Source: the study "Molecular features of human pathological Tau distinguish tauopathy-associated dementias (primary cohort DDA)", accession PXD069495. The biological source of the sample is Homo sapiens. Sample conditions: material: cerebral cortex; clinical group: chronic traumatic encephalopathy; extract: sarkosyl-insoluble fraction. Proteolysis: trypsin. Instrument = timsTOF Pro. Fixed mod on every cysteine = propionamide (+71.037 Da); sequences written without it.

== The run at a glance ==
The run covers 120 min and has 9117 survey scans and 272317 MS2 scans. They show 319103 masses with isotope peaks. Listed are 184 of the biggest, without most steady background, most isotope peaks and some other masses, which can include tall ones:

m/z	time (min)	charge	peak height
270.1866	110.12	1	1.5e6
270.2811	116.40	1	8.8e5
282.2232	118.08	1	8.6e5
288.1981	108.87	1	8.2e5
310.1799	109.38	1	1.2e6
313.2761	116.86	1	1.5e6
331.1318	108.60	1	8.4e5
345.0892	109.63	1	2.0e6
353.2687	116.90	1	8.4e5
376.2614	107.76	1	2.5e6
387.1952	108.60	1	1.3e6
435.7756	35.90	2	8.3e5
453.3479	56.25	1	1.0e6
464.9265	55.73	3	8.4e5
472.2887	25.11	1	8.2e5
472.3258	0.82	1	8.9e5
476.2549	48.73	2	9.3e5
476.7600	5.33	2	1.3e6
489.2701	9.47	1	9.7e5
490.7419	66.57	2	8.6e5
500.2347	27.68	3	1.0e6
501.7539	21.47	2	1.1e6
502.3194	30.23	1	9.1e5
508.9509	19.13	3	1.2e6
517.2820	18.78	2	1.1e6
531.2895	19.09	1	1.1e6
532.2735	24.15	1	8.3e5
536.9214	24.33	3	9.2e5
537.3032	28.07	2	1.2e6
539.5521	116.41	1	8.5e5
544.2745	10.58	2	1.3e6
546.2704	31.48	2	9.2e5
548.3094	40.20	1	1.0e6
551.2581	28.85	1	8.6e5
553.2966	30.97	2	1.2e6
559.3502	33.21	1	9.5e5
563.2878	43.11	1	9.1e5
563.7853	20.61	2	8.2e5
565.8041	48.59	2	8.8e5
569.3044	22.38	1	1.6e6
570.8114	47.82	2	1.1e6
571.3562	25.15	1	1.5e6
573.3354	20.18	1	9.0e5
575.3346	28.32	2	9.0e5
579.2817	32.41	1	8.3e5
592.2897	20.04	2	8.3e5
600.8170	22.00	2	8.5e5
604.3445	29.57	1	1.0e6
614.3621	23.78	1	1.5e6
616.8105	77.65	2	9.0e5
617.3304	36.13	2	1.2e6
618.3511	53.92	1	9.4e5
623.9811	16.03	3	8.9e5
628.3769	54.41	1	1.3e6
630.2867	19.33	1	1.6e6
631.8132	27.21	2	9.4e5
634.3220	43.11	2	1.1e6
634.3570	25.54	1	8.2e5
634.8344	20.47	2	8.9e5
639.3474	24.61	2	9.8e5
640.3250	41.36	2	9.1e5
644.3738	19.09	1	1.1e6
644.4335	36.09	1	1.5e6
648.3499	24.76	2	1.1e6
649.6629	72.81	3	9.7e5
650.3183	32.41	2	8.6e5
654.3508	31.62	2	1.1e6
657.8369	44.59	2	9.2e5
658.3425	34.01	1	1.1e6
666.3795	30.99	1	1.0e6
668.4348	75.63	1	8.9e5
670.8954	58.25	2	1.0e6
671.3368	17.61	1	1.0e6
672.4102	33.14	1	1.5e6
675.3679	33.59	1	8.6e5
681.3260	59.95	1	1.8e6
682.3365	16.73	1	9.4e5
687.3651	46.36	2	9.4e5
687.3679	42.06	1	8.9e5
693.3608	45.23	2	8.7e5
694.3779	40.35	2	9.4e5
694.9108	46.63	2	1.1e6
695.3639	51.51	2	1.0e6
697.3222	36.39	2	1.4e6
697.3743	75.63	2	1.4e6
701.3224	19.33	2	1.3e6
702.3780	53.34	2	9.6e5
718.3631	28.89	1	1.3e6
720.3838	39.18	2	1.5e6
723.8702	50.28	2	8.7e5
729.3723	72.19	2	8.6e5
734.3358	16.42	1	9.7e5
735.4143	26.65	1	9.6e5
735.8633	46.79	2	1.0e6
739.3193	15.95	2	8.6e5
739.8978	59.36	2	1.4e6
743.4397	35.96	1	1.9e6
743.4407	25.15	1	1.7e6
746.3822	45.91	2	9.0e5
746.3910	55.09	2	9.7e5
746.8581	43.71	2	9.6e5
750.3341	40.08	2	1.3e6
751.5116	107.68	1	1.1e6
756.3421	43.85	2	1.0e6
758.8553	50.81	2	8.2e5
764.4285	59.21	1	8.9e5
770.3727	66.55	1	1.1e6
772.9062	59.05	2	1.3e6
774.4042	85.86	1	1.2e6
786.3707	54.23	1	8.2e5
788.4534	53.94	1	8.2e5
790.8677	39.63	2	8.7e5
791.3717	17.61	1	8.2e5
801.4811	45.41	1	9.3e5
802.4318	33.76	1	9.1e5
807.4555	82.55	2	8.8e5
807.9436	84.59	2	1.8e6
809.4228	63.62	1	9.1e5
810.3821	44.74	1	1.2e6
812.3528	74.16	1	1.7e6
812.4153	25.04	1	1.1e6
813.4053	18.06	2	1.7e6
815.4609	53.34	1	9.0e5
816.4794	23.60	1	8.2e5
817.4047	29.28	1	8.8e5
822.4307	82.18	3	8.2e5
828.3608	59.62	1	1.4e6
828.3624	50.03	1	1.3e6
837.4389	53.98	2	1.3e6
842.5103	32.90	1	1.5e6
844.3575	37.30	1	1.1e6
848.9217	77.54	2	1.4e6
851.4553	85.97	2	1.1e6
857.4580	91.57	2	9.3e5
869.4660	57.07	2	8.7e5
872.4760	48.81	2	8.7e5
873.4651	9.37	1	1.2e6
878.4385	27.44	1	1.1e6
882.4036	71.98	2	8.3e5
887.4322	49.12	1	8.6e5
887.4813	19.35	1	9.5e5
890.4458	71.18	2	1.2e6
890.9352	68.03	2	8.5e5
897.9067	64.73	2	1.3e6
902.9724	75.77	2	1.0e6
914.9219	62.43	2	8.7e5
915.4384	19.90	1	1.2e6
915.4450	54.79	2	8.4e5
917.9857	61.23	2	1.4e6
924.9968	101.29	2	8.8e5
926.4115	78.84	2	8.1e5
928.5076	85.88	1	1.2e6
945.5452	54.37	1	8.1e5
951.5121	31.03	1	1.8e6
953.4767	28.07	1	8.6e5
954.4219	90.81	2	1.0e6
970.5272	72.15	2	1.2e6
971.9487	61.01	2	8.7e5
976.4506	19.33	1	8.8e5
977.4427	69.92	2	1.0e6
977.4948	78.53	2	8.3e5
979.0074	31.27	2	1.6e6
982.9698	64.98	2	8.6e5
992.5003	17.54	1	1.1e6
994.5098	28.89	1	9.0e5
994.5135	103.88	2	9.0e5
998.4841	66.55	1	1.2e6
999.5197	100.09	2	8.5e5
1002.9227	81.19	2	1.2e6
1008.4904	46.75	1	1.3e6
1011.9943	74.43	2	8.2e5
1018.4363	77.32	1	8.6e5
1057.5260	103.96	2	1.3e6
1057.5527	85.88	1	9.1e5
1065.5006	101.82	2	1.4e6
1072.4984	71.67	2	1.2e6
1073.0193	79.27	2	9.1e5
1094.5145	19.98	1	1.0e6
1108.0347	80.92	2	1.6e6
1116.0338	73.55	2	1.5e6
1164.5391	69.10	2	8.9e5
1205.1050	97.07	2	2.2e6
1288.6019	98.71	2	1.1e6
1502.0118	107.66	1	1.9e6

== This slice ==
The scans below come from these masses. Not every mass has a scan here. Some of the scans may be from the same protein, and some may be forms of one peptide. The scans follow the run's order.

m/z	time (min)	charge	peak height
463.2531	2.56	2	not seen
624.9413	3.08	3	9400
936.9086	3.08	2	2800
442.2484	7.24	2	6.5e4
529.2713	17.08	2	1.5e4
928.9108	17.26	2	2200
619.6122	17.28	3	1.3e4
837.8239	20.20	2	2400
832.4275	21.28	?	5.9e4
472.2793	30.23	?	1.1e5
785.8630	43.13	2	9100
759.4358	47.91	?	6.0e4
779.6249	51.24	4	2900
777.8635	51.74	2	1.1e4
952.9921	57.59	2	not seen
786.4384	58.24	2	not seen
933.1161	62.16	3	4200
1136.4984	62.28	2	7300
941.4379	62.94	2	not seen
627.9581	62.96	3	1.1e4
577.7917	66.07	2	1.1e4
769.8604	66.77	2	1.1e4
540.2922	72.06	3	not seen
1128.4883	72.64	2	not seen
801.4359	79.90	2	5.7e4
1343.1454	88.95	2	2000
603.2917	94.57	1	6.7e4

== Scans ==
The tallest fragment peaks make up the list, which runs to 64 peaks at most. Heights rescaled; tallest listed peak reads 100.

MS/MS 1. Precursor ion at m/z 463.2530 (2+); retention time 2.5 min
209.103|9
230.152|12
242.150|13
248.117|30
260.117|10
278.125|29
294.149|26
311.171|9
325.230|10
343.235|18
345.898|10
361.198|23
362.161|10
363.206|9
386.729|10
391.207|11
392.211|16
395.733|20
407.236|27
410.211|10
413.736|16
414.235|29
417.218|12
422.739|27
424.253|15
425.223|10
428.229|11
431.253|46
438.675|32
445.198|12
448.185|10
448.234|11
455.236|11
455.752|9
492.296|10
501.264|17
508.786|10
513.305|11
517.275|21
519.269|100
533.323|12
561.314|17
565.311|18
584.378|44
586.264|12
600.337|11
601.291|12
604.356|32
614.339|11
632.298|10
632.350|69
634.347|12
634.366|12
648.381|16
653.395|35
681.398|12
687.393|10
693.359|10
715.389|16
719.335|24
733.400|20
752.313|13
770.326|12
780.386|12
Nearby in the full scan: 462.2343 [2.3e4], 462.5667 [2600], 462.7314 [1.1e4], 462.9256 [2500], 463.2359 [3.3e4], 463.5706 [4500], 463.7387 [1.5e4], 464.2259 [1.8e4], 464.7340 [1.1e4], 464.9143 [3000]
Best candidate: AHS[Dehydrated]IQIM[Oxidation]K (90%)
Protein: Large ribosomal subunit protein eL20 (RPL18A, Q02543)
Annotation: b2 (209.103); y2-CH4SO (230.152); b3-H2O (260.117); b3 (278.125); y2 (294.149); S[Dehydrated]IQ internal (311.171); y3-CH4SO (343.235); b4 (391.207); y3 (407.236); prec-CH4SO 2+ (431.253); HS[Dehydrated]IQ internal (448.234); b5-H2O (501.264); b5 (519.269); y5-CH4SO (584.378); a6 (604.356); b6-H2O (614.339); b6 (632.350); y5 (648.381); y6-CH4SO (653.395); b7-CH4SO (715.389)

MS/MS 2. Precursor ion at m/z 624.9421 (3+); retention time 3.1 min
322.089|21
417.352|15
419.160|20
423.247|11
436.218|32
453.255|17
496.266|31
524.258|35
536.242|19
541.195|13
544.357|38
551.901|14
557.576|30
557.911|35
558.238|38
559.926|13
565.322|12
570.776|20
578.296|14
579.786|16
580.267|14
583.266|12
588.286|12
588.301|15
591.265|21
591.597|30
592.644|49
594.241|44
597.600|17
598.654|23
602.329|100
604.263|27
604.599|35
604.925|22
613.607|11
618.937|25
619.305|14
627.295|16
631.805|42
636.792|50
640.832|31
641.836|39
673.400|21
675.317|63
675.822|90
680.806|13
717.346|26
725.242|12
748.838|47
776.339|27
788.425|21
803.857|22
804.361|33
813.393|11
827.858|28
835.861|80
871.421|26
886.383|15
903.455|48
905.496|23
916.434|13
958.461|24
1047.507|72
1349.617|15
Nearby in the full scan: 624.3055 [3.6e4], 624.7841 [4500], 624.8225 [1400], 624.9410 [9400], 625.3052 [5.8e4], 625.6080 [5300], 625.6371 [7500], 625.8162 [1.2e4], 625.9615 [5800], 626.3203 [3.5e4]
Best candidate: TTCM[Oxidation]SSQGSDDEQIKR (99%)
Protein: Septin-10 (SEPTIN10, Q9P0V9)
Annotation: y9 2+ (524.258); y4 (544.357); y14 3+ (557.576); y14 3+ isotope (557.911); y10 2+ (588.286); prec-H2O 3+ (618.937); y11 2+ (631.805); y5 (673.400); y12 2+ (675.317); y12 2+ isotope (675.822); y13 2+ (748.838); y6 (788.425); y14-CH4SO 2+ (803.857); y14-CH4SO 2+ isotope (804.361); y14 2+ (835.861); y15 2+ (886.383); y7 (903.455); y9 (1047.507)

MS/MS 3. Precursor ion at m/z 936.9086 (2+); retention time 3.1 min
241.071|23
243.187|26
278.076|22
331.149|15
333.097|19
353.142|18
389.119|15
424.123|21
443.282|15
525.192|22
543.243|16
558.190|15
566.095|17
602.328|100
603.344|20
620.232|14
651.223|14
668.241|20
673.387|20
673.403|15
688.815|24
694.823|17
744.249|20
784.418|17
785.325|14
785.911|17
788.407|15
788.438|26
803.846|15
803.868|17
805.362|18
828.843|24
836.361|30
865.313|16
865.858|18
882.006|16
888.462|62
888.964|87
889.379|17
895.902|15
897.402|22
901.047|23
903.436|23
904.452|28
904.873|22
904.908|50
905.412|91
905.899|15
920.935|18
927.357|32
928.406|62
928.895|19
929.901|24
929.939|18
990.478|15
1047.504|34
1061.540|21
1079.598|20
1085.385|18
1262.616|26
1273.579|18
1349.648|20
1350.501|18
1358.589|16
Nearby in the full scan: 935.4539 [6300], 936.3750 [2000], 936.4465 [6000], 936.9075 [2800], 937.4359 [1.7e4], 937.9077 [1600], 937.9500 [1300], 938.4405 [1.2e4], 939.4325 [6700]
The same neutral mass as scan 2, in a different charge state and at about the same time. Shared peaks include that scan's y5, y6, y7 and y9.
Best candidate: TTCM[Oxidation]SSQGSDDEQIKR (90%)
Protein: Septin-10 (SEPTIN10, Q9P0V9)
Annotation: y5 (673.403); y6 (788.438); b8-H2O (865.313); y7 (903.436); prec-CH4SO 2+ (904.908); prec-CH4SO 2+ isotope (905.412); prec-NH3 2+ (928.406); y8 (990.478); y9 (1047.504); b10 (1085.385); y11 (1262.616); y12 (1349.648)

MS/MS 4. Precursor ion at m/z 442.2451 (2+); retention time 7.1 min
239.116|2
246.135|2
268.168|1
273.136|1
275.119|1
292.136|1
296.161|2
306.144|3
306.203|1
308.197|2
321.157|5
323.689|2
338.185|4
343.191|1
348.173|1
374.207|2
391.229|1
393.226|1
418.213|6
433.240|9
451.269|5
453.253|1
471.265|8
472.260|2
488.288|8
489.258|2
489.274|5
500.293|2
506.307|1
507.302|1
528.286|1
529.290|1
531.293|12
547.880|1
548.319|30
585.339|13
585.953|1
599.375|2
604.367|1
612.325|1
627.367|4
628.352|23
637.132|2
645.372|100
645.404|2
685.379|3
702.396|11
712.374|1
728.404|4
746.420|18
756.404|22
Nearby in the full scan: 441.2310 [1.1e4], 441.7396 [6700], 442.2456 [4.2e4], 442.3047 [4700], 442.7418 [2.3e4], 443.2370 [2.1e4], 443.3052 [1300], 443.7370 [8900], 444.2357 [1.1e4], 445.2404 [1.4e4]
Best candidate: HTPPLYR (99%)
Protein: Large ribosomal subunit protein eL20 (RPL18A, Q02543)
Annotation: b2 (239.116); TPP internal (296.161); PPL internal (308.197); y2-NH3 (321.157); y2 (338.185); PLY internal (374.207); prec-H2O 2+ (433.240); y3 (451.269); PPLY internal (471.265); b5-H2O (528.286); y4-NH3 (531.293); y4 (548.319); y5-NH3 (628.352); y5 (645.372); y6-H2O (728.404); y6 (746.420)

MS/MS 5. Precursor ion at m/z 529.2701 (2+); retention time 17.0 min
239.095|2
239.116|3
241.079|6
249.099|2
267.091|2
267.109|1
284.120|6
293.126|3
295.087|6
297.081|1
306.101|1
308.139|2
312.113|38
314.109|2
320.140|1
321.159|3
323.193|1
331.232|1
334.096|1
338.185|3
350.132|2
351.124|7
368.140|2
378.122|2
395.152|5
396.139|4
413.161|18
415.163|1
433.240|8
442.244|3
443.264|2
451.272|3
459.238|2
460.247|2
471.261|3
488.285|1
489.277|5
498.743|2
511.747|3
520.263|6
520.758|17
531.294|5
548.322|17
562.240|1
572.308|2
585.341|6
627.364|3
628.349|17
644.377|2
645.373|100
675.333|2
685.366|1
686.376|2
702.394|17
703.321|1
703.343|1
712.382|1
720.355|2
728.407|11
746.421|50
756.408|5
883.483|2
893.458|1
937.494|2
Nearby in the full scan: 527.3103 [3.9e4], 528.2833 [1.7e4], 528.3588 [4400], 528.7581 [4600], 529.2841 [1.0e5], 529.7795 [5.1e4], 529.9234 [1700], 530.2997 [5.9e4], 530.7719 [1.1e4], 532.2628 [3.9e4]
Compared with scan 4, this peptide measures about 174.05 Da heavier. Recurring here: that scan's y2, y3, y4, y5 and y6. Shifted by that mass: scan 4's b2 to 413.161 (b3 here).
Best candidate: CHTPPLYR (99%)
Protein: Large ribosomal subunit protein eL20 (RPL18A, Q02543)
Annotation: HT internal (239.116); a2 (284.120); b2 (312.113); y2-NH3 (321.159); y5 2+ (323.193); y2 (338.185); b3-H2O (395.152); b3 (413.161); y7-H2O 2+ (433.240); y7 2+ (442.244); y3 (451.272); PPLY internal (471.261); prec-H2O 2+ (520.263); prec-NH3 2+ (520.758); y4-NH3 (531.294); y4 (548.322); y5-NH3 (628.349); y5 (645.373); b6 (720.355); y6-H2O (728.407); y6 (746.421); y7 (883.483)

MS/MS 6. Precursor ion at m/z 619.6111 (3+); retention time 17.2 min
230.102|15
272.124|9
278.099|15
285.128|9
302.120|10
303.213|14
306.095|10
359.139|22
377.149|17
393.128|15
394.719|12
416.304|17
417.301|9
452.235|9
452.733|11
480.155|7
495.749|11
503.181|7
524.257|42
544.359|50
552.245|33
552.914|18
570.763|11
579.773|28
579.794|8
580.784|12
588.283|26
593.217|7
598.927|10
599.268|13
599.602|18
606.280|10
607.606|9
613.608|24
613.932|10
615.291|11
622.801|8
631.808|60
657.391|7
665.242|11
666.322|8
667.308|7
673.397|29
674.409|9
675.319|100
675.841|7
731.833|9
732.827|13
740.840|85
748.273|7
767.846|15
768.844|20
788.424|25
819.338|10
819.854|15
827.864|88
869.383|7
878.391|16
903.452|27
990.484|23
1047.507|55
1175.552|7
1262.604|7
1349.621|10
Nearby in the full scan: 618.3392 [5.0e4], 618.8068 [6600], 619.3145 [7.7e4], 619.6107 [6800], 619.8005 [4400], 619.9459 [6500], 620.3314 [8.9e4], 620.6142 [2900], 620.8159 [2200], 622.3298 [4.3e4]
Compared with scan 3, this peptide measures about 15.99 Da lighter. The peaks in common include that scan's y5, y6, y7, y8, y9, y11 and y12.
Best candidate: TTCMSSQGSDDEQIKR (99%)
Protein: Septin-10 (SEPTIN10, Q9P0V9)
Annotation: CM-CO internal (278.099); y2 (303.213); CM internal (306.095); b3-H2O (359.139); b3 (377.149); CMS internal (393.128); y6 2+ (394.719); y3 (416.304); y7 2+ (452.235); CMSS internal (480.155); y8 2+ (495.749); y9 2+ (524.257); y4 (544.359); y14 3+ (552.245); y10-NH3 2+ (579.773); y10 2+ (588.283); prec-H2O 3+ (613.608); prec-NH3 3+ (613.932); y11-H2O 2+ (622.801); y11 2+ (631.808); y12-H2O 2+ (666.322); y5 (673.397); y12 2+ (675.319); y13-H2O 2+ (731.833); y13 2+ (740.840); y6 (788.424); y14-NH3 2+ (819.338); y14 2+ (827.864); y15-H2O 2+ (869.383); y15 2+ (878.391); y7 (903.452); y8 (990.484); y9 (1047.507); y10 (1175.552); y11 (1262.604); y12 (1349.621)

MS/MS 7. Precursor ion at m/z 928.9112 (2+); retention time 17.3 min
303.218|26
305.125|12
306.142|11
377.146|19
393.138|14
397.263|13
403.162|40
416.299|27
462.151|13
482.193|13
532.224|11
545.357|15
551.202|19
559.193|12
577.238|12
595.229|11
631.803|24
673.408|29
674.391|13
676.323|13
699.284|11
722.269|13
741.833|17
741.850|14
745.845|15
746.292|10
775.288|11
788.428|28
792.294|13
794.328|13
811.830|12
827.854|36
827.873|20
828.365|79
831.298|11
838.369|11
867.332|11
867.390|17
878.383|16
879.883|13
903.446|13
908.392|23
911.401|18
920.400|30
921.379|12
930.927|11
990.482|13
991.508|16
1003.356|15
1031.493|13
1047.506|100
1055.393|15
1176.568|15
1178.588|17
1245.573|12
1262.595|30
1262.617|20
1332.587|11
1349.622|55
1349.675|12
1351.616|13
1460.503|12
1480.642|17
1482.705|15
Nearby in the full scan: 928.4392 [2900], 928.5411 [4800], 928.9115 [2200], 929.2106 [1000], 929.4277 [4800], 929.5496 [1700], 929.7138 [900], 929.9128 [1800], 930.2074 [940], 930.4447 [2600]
Same neutral mass as scan 6, at another charge and at about the same time. Recurring here: that scan's y7, y8, y9, y11, y11 2+, y12, y14 2+ and y15 2+.
Best candidate: TTCMSSQGSDDEQIKR (99%)
Protein: Septin-10 (SEPTIN10, Q9P0V9)
Annotation: y2 (303.218); b3 (377.146); y3 (416.299); b5 (595.229); y11 2+ (631.803); y5 (673.408); y6 (788.428); b7-H2O (792.294); y14 2+ (827.854); b8 (867.332); y15 2+ (878.383); y7 (903.446); prec-NH3 2+ (920.400); y8 (990.482); y9 (1047.506); y11-NH3 (1245.573); y11 (1262.595); y12-NH3 (1332.587); y12 (1349.622); y13 (1480.642)

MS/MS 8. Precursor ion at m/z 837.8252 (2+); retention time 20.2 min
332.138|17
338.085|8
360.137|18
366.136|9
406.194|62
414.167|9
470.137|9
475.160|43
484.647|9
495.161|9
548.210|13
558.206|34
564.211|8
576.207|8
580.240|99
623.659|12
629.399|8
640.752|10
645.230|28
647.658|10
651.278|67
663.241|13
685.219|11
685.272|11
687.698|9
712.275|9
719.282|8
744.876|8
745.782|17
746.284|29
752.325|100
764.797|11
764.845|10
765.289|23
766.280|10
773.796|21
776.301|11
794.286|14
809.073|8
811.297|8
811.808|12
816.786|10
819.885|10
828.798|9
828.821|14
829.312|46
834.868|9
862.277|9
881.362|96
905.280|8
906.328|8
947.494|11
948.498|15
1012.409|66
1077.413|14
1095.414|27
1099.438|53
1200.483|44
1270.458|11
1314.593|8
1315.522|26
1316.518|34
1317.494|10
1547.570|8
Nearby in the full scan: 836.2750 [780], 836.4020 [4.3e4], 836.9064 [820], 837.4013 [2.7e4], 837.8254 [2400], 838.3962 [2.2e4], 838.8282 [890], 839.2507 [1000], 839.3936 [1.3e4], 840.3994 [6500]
Best candidate: GAGCDTSMETACGDSK (99%)
Protein: Teneurin-4 (TENM4, Q6N022)
Annotation: a4 (332.138); b4 (360.137); y4 (406.194); b5 (475.160); b6-H2O (558.206); b6 (576.207); y5 (580.240); b7-H2O (645.230); y6 (651.278); b7 (663.241); y7 (752.325); y14-H2O 2+ (764.797); y14-NH3 2+ (765.289); y14 2+ (773.796); b8 (794.286); prec-H2O 2+ (828.821); prec-NH3 2+ (829.312); y8 (881.362); y9 (1012.409); b11-H2O (1077.413); b11 (1095.414); y10 (1099.438); y11 (1200.483); y12 (1315.522); y12 isotope (1316.518)

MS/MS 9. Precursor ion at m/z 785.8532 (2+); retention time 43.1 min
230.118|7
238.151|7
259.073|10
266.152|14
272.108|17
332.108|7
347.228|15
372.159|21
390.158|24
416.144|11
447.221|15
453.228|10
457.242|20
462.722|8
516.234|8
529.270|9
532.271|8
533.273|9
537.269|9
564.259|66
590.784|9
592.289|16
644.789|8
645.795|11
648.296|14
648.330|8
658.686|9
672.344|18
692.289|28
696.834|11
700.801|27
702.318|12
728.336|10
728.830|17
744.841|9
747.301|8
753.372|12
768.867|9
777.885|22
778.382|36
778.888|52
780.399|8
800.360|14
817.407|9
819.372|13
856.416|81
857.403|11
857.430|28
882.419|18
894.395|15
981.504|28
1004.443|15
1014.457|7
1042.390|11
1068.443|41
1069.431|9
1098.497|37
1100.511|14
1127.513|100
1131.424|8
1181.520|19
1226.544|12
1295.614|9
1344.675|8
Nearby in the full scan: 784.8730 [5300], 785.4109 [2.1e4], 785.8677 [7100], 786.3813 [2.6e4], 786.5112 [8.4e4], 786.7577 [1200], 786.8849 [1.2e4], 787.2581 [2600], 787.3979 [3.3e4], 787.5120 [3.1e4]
Best candidate: EM[Oxidation]LICTNM[Oxidation]EDLR (90%)
Protein: Septin-10 (SEPTIN10, Q9P0V9)
Annotation: b2-H2O (259.073); b3-H2O (372.159); y4 (532.271); y7 (894.395); y8-CH4SO (1004.443); y8 (1068.443); y9 (1181.520)

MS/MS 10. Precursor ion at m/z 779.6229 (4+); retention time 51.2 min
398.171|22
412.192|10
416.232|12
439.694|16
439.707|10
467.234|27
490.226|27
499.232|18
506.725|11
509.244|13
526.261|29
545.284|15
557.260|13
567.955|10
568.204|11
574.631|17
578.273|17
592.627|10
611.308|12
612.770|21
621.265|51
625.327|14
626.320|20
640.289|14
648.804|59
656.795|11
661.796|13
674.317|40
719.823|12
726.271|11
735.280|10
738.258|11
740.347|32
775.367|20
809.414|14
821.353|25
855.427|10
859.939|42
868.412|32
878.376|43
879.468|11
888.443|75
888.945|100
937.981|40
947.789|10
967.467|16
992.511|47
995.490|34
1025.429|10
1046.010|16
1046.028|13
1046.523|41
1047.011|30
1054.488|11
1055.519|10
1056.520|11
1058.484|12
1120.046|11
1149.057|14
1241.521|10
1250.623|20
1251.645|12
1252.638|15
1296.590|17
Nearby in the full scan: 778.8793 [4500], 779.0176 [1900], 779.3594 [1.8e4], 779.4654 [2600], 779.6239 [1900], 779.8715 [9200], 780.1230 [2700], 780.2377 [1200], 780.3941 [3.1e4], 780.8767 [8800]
Best candidate: CKLEEM[Oxidation]GFTDVGPENKPVSVQETYEAK (99%)
Protein: Septin-10 (SEPTIN10, Q9P0V9)
Annotation: b3 (416.232); b7 2+ (439.694); b4 (545.284); y16 3+ (592.627); y5 (611.308); b10 2+ (621.265); b11-H2O 2+ (661.796); b5 (674.317); y6 (740.347); prec-NH3 4+ (775.367); b6 (821.353); y15 2+ (859.939); y7 (868.412); b7 (878.376); y16 2+ (888.443); y16 2+ isotope (888.945); y17 2+ (937.981); y8 (967.467); y18 2+ (995.490); b8 (1025.429); y19 2+ (1046.010); y9 (1054.488); b10 (1241.521); y11 (1250.623)

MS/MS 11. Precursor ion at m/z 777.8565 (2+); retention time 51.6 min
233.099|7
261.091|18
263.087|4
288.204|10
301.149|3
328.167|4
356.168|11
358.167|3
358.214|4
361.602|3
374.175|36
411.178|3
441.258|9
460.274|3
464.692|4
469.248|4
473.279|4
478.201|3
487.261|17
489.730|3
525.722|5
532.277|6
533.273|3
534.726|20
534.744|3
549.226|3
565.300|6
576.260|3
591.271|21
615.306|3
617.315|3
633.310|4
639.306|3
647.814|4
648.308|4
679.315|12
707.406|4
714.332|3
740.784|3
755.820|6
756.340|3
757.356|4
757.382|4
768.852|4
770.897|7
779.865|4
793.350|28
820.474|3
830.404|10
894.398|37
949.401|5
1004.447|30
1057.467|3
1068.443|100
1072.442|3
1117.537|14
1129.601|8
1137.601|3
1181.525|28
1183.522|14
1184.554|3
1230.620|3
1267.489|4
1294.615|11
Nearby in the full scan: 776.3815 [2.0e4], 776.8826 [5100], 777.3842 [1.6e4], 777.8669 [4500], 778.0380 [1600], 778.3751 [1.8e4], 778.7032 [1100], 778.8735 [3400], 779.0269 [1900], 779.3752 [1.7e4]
Compared with scan 9, the neutral mass is about 15.99 Da lighter. Shared peaks include scan 9's y4, y7, y8 and y9.
Best candidate: EMLICTNM[Oxidation]EDLR (99%)
Protein: Septin-10 (SEPTIN10, Q9P0V9)
Annotation: a2 (233.099); b2 (261.091); y2 (288.204); b3-H2O (356.168); MLI internal (358.214); b3 (374.175); b4-H2O (469.248); b4 (487.261); y8-H2O 2+ (525.722); y4 (532.277); y8 2+ (534.726); y9 2+ (591.271); y5-CH4SO (615.306); y10-NH3 2+ (639.306); y10 2+ (647.814); y5 (679.315); prec-H2O 2+ (768.852); y6 (793.350); y7-CH4SO (830.404); y7 (894.398); y8-CH4SO (1004.447); y8 (1068.443); y9-CH4SO (1117.537); y9 (1181.525); y10-CH4SO (1230.620); b10 (1267.489); y10 (1294.615)

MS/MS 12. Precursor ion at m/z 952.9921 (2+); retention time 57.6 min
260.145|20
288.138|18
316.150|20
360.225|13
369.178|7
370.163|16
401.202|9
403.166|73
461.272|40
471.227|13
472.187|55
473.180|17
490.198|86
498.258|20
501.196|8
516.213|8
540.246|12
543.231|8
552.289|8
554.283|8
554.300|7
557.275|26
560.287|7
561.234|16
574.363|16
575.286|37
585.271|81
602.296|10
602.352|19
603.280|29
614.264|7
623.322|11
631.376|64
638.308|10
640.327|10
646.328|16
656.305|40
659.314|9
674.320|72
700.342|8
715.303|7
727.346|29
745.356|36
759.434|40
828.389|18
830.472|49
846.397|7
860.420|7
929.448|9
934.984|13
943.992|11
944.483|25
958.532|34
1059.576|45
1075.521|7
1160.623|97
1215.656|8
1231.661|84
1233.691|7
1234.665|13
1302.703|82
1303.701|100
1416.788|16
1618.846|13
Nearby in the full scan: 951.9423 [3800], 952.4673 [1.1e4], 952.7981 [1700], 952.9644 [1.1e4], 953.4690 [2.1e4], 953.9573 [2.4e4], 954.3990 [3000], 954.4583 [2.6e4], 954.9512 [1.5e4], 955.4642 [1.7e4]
Best candidate: CLDSIAATTQAQGLTNVK (99%)
Protein: Methyltransferase-like 26 (METTL26, Q96S19)
Annotation: a2 (260.145); b2 (288.138); LDS internal (316.150); y3 (360.225); b3 (403.166); y4 (461.272); b4-H2O (472.187); b4 (490.198); y5 (574.363); a5 (575.286); b5-H2O (585.271); b5 (603.280); y6 (631.376); a6 (646.328); b6-H2O (656.305); b6 (674.320); b7-H2O (727.346); b7 (745.356); y7 (759.434); b8-H2O (828.389); y8 (830.472); b8 (846.397); b9-H2O (929.448); prec-H2O 2+ (943.992); prec-NH3 2+ (944.483); y9 (958.532); y10 (1059.576); b10 (1075.521); y11 (1160.623); y12 (1231.661); y13 (1302.703); y13 isotope (1303.701)

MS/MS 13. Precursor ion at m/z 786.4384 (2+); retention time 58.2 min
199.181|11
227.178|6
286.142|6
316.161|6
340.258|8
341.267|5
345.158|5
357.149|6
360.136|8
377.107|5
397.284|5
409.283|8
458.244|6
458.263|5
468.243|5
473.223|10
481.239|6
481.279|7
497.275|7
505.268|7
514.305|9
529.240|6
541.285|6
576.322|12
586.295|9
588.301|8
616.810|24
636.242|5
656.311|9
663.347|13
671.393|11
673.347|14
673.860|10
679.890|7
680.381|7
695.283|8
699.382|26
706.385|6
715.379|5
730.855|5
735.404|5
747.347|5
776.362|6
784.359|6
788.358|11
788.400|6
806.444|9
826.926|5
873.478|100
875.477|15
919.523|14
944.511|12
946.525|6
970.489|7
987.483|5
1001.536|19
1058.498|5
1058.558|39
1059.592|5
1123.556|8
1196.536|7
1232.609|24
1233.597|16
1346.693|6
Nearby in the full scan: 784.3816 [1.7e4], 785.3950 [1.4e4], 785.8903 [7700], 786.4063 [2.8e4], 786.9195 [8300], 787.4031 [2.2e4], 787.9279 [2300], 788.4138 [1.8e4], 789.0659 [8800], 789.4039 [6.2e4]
Best candidate: LLLCGGAPLSATTQR (99%)
Protein: Fatty acid CoA ligase Acsl3 (ACSL3, O95573)
Annotation: a2 (199.181); b2 (227.178); b3 (340.258); LCG internal (345.158); CGGA internal (360.136); LLCG internal (458.244); y4 (505.268); b4 (514.305); y12 2+ (616.810); y6 (663.347); a7 (671.393); y13 2+ (673.347); b7 (699.382); y8 (873.478); y9 (944.511); y10 (1001.536); y11 (1058.558); y12 (1232.609)

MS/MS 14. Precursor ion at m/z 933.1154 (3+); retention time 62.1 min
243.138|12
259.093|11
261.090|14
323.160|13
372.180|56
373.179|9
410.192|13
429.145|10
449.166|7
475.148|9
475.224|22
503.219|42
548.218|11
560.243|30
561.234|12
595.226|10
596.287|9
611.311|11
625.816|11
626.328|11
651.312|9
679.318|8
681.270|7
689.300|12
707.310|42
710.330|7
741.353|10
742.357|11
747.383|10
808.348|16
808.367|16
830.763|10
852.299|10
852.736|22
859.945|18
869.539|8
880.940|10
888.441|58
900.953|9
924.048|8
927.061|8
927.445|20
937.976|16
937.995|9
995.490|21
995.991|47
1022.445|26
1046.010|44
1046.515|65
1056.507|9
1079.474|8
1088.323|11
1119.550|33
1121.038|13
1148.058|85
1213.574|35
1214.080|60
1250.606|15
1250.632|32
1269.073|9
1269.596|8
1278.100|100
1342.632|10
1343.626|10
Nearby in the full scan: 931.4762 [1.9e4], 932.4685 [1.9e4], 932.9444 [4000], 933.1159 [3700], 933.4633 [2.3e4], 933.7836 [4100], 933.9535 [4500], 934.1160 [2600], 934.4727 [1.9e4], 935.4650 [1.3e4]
Against scan 10, the neutral mass is about 318.14 Da lighter. Shared peaks include scan 10's y5, y11, y15 2+, y16 2+, y17 2+, y18 2+ and y19 2+. Moved by the same mass: that scan's b6 to 503.219 (b4 here), b7 to 560.243 (b5 here).
Best candidate: LEEMGFTDVGPENKPVSVQETYEAK (99%)
Protein: Septin-10 (SEPTIN10, Q9P0V9)
Annotation: b2 (243.138); EE internal (259.093); EM internal (261.090); b3 (372.180); a4 (475.224); b4 (503.219); b5 (560.243); y5 (611.311); y11 2+ (625.816); b6-H2O (689.300); b6 (707.310); b7 (808.348); y15 2+ (859.945); y16 2+ (888.441); prec-NH3 3+ (927.445); y17 2+ (937.976); y18 2+ (995.490); y18 2+ isotope (995.991); b9 (1022.445); y19 2+ (1046.010); y19 2+ isotope (1046.515); b10 (1079.474); y20 2+ (1119.550); y21 2+ (1148.058); y22 2+ (1213.574); y22 2+ isotope (1214.080); y11 (1250.632); y23-H2O 2+ (1269.073); y23-NH3 2+ (1269.596); y23 2+ (1278.100); y24 2+ (1342.632)

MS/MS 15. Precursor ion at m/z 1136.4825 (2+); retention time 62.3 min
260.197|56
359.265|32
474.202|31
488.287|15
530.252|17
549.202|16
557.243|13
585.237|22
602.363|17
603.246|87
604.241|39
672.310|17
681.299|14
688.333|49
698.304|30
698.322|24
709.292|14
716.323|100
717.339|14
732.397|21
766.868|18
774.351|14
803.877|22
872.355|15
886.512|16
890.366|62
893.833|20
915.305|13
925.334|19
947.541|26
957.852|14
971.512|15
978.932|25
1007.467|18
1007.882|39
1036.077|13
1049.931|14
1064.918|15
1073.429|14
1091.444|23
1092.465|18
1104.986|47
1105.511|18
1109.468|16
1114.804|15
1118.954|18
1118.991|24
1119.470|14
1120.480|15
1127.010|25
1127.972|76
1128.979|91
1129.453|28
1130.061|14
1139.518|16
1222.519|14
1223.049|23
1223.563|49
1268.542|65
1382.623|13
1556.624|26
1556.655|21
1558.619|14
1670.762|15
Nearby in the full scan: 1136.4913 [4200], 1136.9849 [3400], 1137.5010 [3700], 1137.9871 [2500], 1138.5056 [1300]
Best candidate: GTWEELCNSCEM[Oxidation]ENEVLK (99%)
Protein: Fatty acid CoA ligase Acsl3 (ACSL3, O95573)
Annotation: y2 (260.197); y3 (359.265); b4 (474.202); b5-H2O (585.237); b5 (603.246); a6 (688.333); b6-H2O (698.322); b6 (716.323); b7-H2O (872.355); b7 (890.366); y8 (1007.467); b9-H2O (1073.429); b9 (1091.444); prec-NH3 2+ (1127.972); y10 (1268.542); y12 (1556.624)

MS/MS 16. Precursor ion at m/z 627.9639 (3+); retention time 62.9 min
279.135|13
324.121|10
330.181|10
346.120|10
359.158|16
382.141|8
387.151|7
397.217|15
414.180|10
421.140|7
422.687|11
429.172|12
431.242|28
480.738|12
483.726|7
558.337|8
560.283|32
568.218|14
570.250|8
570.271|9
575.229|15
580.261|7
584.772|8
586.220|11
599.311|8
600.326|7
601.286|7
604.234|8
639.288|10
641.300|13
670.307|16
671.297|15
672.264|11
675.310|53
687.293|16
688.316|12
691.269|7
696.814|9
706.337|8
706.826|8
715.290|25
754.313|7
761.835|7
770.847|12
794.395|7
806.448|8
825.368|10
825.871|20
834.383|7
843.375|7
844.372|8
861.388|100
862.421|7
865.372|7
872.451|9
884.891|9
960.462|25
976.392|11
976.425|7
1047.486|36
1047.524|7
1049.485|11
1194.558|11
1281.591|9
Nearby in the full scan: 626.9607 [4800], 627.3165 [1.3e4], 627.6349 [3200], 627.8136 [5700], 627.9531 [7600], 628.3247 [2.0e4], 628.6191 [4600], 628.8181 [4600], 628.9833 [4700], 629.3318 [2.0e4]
Best candidate: LTQEESFSVWDEHFK (99%)
Protein: CLIP-associating protein 2 (CLASP2, O75122)
Annotation: TQE internal (359.158); QEE internal (387.151); EHF internal (414.180); y6-NH3 2+ (422.687); y3 (431.242); y7 2+ (480.738); y4 (560.283); WDEH internal (568.218); b5 (601.286); y10 2+ (641.300); b6-H2O (670.307); b6-NH3 (671.297); y5 (675.310); b6 (688.316); y11-H2O 2+ (696.814); y12-NH3 2+ (761.835); y13-H2O 2+ (825.368); y13-NH3 2+ (825.871); y13 2+ (834.383); y6-H2O (843.375); y6-NH3 (844.372); y6 (861.388); y14 2+ (884.891); y7 (960.462); y8 (1047.486); y9 (1194.558); y10 (1281.591)

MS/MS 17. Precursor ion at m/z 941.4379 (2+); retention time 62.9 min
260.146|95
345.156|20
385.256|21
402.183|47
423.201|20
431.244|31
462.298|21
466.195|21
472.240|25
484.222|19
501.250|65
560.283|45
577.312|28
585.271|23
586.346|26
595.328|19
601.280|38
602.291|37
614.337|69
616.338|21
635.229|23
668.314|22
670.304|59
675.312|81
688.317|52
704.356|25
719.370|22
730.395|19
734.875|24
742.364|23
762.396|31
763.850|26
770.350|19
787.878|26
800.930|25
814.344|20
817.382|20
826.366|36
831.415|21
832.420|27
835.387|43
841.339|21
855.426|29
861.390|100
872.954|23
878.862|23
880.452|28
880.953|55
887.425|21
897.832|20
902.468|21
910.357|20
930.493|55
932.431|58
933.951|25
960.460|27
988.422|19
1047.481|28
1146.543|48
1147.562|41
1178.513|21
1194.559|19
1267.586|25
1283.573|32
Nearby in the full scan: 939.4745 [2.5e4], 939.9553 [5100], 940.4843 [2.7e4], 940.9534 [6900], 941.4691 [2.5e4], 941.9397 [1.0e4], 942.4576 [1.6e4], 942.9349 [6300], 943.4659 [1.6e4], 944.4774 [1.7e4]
Same neutral mass as scan 16, at another charge and at about the same time. Shared peaks include that scan's b6, y3, y4, y5, y6, y7, y8 and y9.
Best candidate: LTQEESFSVWDEHFK (99%)
Protein: CLIP-associating protein 2 (CLASP2, O75122)
Annotation: y3 (431.244); b4 (472.240); y4 (560.283); b5 (601.280); b6-H2O (670.304); y5 (675.312); b6 (688.317); y12 2+ (770.350); b7-H2O (817.382); b7 (835.387); y6 (861.390); prec-H2O 2+ (932.431); y7 (960.460); y8 (1047.481); y9 (1194.559)

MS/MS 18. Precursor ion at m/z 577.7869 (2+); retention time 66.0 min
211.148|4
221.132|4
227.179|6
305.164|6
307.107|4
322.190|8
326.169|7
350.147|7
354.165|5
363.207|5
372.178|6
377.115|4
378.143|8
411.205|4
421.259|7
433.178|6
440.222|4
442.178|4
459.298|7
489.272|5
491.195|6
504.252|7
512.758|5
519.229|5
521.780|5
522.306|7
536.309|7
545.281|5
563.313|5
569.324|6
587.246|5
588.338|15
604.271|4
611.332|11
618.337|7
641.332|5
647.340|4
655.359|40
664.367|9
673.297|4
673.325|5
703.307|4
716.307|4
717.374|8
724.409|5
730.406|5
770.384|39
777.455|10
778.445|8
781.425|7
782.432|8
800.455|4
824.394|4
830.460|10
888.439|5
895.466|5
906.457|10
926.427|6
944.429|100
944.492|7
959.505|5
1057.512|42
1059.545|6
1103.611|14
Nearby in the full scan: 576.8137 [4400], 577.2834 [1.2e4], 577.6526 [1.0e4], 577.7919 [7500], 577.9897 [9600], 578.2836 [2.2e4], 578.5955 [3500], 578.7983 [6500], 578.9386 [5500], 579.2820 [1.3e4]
Best candidate: PLCDSFVFR (99%)
Protein: Fatty acid CoA ligase Acsl3 (ACSL3, O95573)
Annotation: b2 (211.148); y2-NH3 (305.164); y2 (322.190); CDS internal (377.115); y3 (421.259); b5 (587.246); y5 (655.359); b6-H2O (716.307); y6 (770.384); y7-H2O (926.427); y7 (944.429); y8 (1057.512)

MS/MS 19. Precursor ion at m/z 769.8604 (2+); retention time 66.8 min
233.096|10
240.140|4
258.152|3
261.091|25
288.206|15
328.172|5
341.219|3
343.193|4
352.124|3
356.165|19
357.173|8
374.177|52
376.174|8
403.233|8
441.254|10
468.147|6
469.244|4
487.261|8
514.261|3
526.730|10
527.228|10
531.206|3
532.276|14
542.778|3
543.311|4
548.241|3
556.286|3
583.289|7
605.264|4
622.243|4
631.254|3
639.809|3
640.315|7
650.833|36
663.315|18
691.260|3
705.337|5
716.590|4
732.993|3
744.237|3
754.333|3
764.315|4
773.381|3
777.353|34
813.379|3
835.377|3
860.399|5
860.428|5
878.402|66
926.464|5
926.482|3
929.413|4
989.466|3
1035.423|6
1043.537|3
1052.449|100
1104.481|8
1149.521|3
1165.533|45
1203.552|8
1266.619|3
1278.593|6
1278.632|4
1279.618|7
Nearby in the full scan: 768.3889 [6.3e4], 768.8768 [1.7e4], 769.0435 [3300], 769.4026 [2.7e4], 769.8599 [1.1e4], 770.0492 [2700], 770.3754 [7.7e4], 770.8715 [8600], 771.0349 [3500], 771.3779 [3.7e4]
Against scan 11, this peptide measures about 15.99 Da lighter. Recurring here: scan 11's b2, b3, b4, y2 and y4. Shifted by that mass, divided by the ion's charge: scan 11's y5 to 663.315, y6 to 777.353, y7 to 878.402, y8 to 1052.449, y8 2+ to 526.730.
Best candidate: EMLICTNMEDLR (99%)
Protein: Septin-10 (SEPTIN10, Q9P0V9)
Annotation: a2 (233.096); b2 (261.091); y2 (288.206); b3-H2O (356.165); b3 (374.177); y3 (403.233); b4-H2O (469.244); b4 (487.261); y4-H2O (514.261); y8 2+ (526.730); y8 2+ isotope (527.228); y4 (532.276); y10 2+ (639.809); y5 (663.315); y11 2+ (705.337); y6 (777.353); y7-H2O (860.399); y7 (878.402); y8-NH3 (1035.423); y8 (1052.449); y9 (1165.533); y10 (1278.632)

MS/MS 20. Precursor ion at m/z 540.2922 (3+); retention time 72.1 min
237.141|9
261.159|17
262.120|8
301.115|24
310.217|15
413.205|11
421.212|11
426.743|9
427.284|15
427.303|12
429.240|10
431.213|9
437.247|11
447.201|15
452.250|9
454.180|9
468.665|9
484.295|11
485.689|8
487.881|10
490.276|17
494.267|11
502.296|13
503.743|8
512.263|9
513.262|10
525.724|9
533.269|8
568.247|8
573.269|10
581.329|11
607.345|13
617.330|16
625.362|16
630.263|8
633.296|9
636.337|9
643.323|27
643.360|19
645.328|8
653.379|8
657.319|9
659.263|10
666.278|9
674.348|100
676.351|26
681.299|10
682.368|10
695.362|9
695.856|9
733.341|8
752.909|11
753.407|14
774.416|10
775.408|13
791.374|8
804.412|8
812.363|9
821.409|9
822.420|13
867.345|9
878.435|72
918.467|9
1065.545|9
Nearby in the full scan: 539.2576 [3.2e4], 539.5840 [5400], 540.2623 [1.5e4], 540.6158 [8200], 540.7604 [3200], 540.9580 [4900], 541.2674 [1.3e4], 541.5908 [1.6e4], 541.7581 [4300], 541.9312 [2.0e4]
Best candidate: LTIVNTVGFGDQINK (90%)
Protein: Septin-10 (SEPTIN10, Q9P0V9)
Annotation: y2 (261.159); GFG internal (262.120); GDQ internal (301.115); b3-H2O (310.217); b4 (427.284); y8-NH3 2+ (431.213); y4 (502.296); y5 (617.330); b6-NH3 (625.362); y6-NH3 (657.319); y6 (674.348); y14 2+ (753.407); y7 (821.409); y8 (878.435)

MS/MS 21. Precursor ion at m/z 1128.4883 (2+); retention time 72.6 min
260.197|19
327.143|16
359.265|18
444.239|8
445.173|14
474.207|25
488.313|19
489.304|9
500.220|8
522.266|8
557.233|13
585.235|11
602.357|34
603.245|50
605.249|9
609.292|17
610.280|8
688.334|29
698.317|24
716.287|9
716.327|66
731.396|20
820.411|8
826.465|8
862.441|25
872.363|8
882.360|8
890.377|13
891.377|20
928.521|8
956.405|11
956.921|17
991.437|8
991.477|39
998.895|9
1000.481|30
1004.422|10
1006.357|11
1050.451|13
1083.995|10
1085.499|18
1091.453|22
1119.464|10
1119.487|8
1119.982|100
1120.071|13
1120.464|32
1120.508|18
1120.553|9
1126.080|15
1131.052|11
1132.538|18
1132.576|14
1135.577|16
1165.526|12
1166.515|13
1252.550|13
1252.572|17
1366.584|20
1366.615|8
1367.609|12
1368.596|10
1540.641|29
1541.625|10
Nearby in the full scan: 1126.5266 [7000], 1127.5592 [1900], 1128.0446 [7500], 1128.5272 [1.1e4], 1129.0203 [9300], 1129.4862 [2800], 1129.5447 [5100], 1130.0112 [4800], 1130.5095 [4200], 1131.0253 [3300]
Relative to scan 15, this peptide measures about 15.99 Da lighter. The peaks in common include that scan's b4, b5, b6, b7, b9, y2 and y3. Moved by the same mass: that scan's y8 to 991.477, y10 to 1252.550, y12 to 1540.641.
Best candidate: GTWEELCNSCEMENEVLK (99%)
Protein: Fatty acid CoA ligase Acsl3 (ACSL3, O95573)
Annotation: y2 (260.197); b3-H2O (327.143); y3 (359.265); WEE internal (445.173); b4 (474.207); y4 (488.313); b5-H2O (585.235); y5 (602.357); b5 (603.245); a6 (688.334); b6-H2O (698.317); b6 (716.327); y6 (731.396); y7 (862.441); b7-H2O (872.363); b7 (890.377); y15 2+ (956.405); y8 (991.477); b8 (1004.422); b9 (1091.453); prec-H2O 2+ (1119.487); prec-NH3 2+ (1119.982); y9 (1165.526); y10 (1252.550); y11 (1366.584); y12 (1540.641)

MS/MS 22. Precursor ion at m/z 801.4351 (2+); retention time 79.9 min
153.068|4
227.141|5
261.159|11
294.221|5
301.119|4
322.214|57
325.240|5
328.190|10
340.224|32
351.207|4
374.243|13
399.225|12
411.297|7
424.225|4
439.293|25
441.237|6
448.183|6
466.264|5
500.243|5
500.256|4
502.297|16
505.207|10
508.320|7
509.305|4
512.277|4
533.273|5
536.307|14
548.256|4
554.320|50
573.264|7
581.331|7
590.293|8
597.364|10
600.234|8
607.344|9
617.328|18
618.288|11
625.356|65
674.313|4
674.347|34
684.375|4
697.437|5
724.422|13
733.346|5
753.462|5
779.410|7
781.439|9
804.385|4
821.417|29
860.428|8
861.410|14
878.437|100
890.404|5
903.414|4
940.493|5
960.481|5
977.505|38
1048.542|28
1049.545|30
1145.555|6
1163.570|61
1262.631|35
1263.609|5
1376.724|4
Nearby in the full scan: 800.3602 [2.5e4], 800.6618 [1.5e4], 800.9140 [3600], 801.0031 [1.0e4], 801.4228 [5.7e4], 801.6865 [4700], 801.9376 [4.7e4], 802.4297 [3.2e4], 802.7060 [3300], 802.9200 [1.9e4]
Relative to scan 20, the neutral mass is about 17.00 Da lighter. Shared peaks include that scan's y2, y4, y5, y6, y7 and y8.
Best candidate: LTIVN[Ammonia-loss]TVGFGDQINK (70%)
Protein: Septin-10 (SEPTIN10, Q9P0V9), if the peptide is right
Annotation: y2 (261.159); y3 (374.243); FGDQ internal (448.183); y4 (502.297); a6 (597.364); b6-H2O (607.344); y5 (617.328); b6 (625.356); y6 (674.347); b7 (724.422); b8 (781.439); y7-NH3 (804.385); y7 (821.417); y8-H2O (860.428); y8-NH3 (861.410); y8 (878.437); y9-NH3 (960.481); y9 (977.505)

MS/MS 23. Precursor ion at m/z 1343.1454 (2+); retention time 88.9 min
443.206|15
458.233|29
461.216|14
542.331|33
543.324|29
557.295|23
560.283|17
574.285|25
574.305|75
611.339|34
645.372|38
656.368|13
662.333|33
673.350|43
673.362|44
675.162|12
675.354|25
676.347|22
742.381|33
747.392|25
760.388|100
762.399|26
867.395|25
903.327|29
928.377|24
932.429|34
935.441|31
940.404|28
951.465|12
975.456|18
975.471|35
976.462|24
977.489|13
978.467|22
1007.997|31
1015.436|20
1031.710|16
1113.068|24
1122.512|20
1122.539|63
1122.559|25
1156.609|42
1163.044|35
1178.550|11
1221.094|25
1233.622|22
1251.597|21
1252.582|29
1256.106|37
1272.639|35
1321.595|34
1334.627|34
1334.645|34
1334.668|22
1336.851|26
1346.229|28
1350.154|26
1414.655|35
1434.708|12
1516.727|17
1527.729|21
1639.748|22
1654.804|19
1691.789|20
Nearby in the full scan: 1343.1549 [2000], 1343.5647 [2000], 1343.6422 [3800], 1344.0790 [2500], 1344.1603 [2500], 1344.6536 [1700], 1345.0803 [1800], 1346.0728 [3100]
Best candidate: LMSELVSNGVQIYQ[Deamidated]FPTDDDTIAK (70%); or LMSELVSN[Deamidated]GVQIYQFPTDDDTIAK (20%)
The peaks do not settle the modification site.
Protein: Septin-10 (SEPTIN10, Q9P0V9)
Annotation (best match): b4 (461.216); b5 (574.285); a6 (645.372); y6 (662.333); b6 (673.362); b7-H2O (742.381); b7 (760.388); y9 (975.456); y20 2+ (1113.068); y10 (1122.539); y22 2+ (1221.094); y11 (1251.597); prec-NH3 2+ (1334.645); y12 (1414.655); b13 (1434.708); y13 (1527.729)

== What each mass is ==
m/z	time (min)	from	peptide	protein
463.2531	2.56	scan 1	AHS[Dehydrated]IQIM[Oxidation]K	RPL18A
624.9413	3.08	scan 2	TTCM[Oxidation]SSQGSDDEQIKR	SEPTIN10
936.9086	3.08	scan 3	TTCM[Oxidation]SSQGSDDEQIKR	SEPTIN10
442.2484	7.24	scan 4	HTPPLYR	RPL18A
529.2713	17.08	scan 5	CHTPPLYR	RPL18A
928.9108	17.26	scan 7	TTCMSSQGSDDEQIKR	SEPTIN10
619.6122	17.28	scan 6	TTCMSSQGSDDEQIKR	SEPTIN10
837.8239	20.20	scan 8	GAGCDTSMETACGDSK	TENM4
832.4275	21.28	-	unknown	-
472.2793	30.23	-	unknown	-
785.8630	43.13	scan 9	EM[Oxidation]LICTNM[Oxidation]EDLR	SEPTIN10
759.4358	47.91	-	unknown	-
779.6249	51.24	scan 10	CKLEEM[Oxidation]GFTDVGPENKPVSVQETYEAK	SEPTIN10
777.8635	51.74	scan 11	EMLICTNM[Oxidation]EDLR	SEPTIN10
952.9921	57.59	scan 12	CLDSIAATTQAQGLTNVK	METTL26
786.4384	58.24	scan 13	LLLCGGAPLSATTQR	ACSL3
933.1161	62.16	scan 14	LEEMGFTDVGPENKPVSVQETYEAK	SEPTIN10
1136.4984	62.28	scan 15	GTWEELCNSCEM[Oxidation]ENEVLK	ACSL3
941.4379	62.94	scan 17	LTQEESFSVWDEHFK	CLASP2
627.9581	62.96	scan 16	LTQEESFSVWDEHFK	CLASP2
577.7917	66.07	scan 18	PLCDSFVFR	ACSL3
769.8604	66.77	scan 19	EMLICTNMEDLR	SEPTIN10
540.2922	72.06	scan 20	LTIVNTVGFGDQINK	SEPTIN10
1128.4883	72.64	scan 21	GTWEELCNSCEMENEVLK	ACSL3
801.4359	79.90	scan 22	LTIVN[Ammonia-loss]TVGFGDQINK (uncertain)	SEPTIN10, if the peptide is right
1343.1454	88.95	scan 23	LMSELVSNGVQIYQ[Deamidated]FPTDDDTIAK (site uncertain)	SEPTIN10
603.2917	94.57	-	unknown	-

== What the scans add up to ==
- Scans 1, 4 and 5: 3 peptides of Large ribosomal subunit protein eL20 (RPL18A, Q02543). These scans cover residues 22-29 and 121-128 of its 176 residues.
- Scans 2, 3, 6, 7, 9, 10, 11, 14, 19, 20 and 23: 6 peptides of Septin-10 (SEPTIN10, Q9P0V9). These scans cover residues 20-35, 121-135, 225-248, 300-311 and 325-351 of its 454 residues. Scan 22 may belong here too.
- Scans 13, 15, 18 and 21: 3 peptides of Fatty acid CoA ligase Acsl3 (ACSL3, O95573). These scans cover residues 427-435, 447-461 and 643-660 of its 720 residues.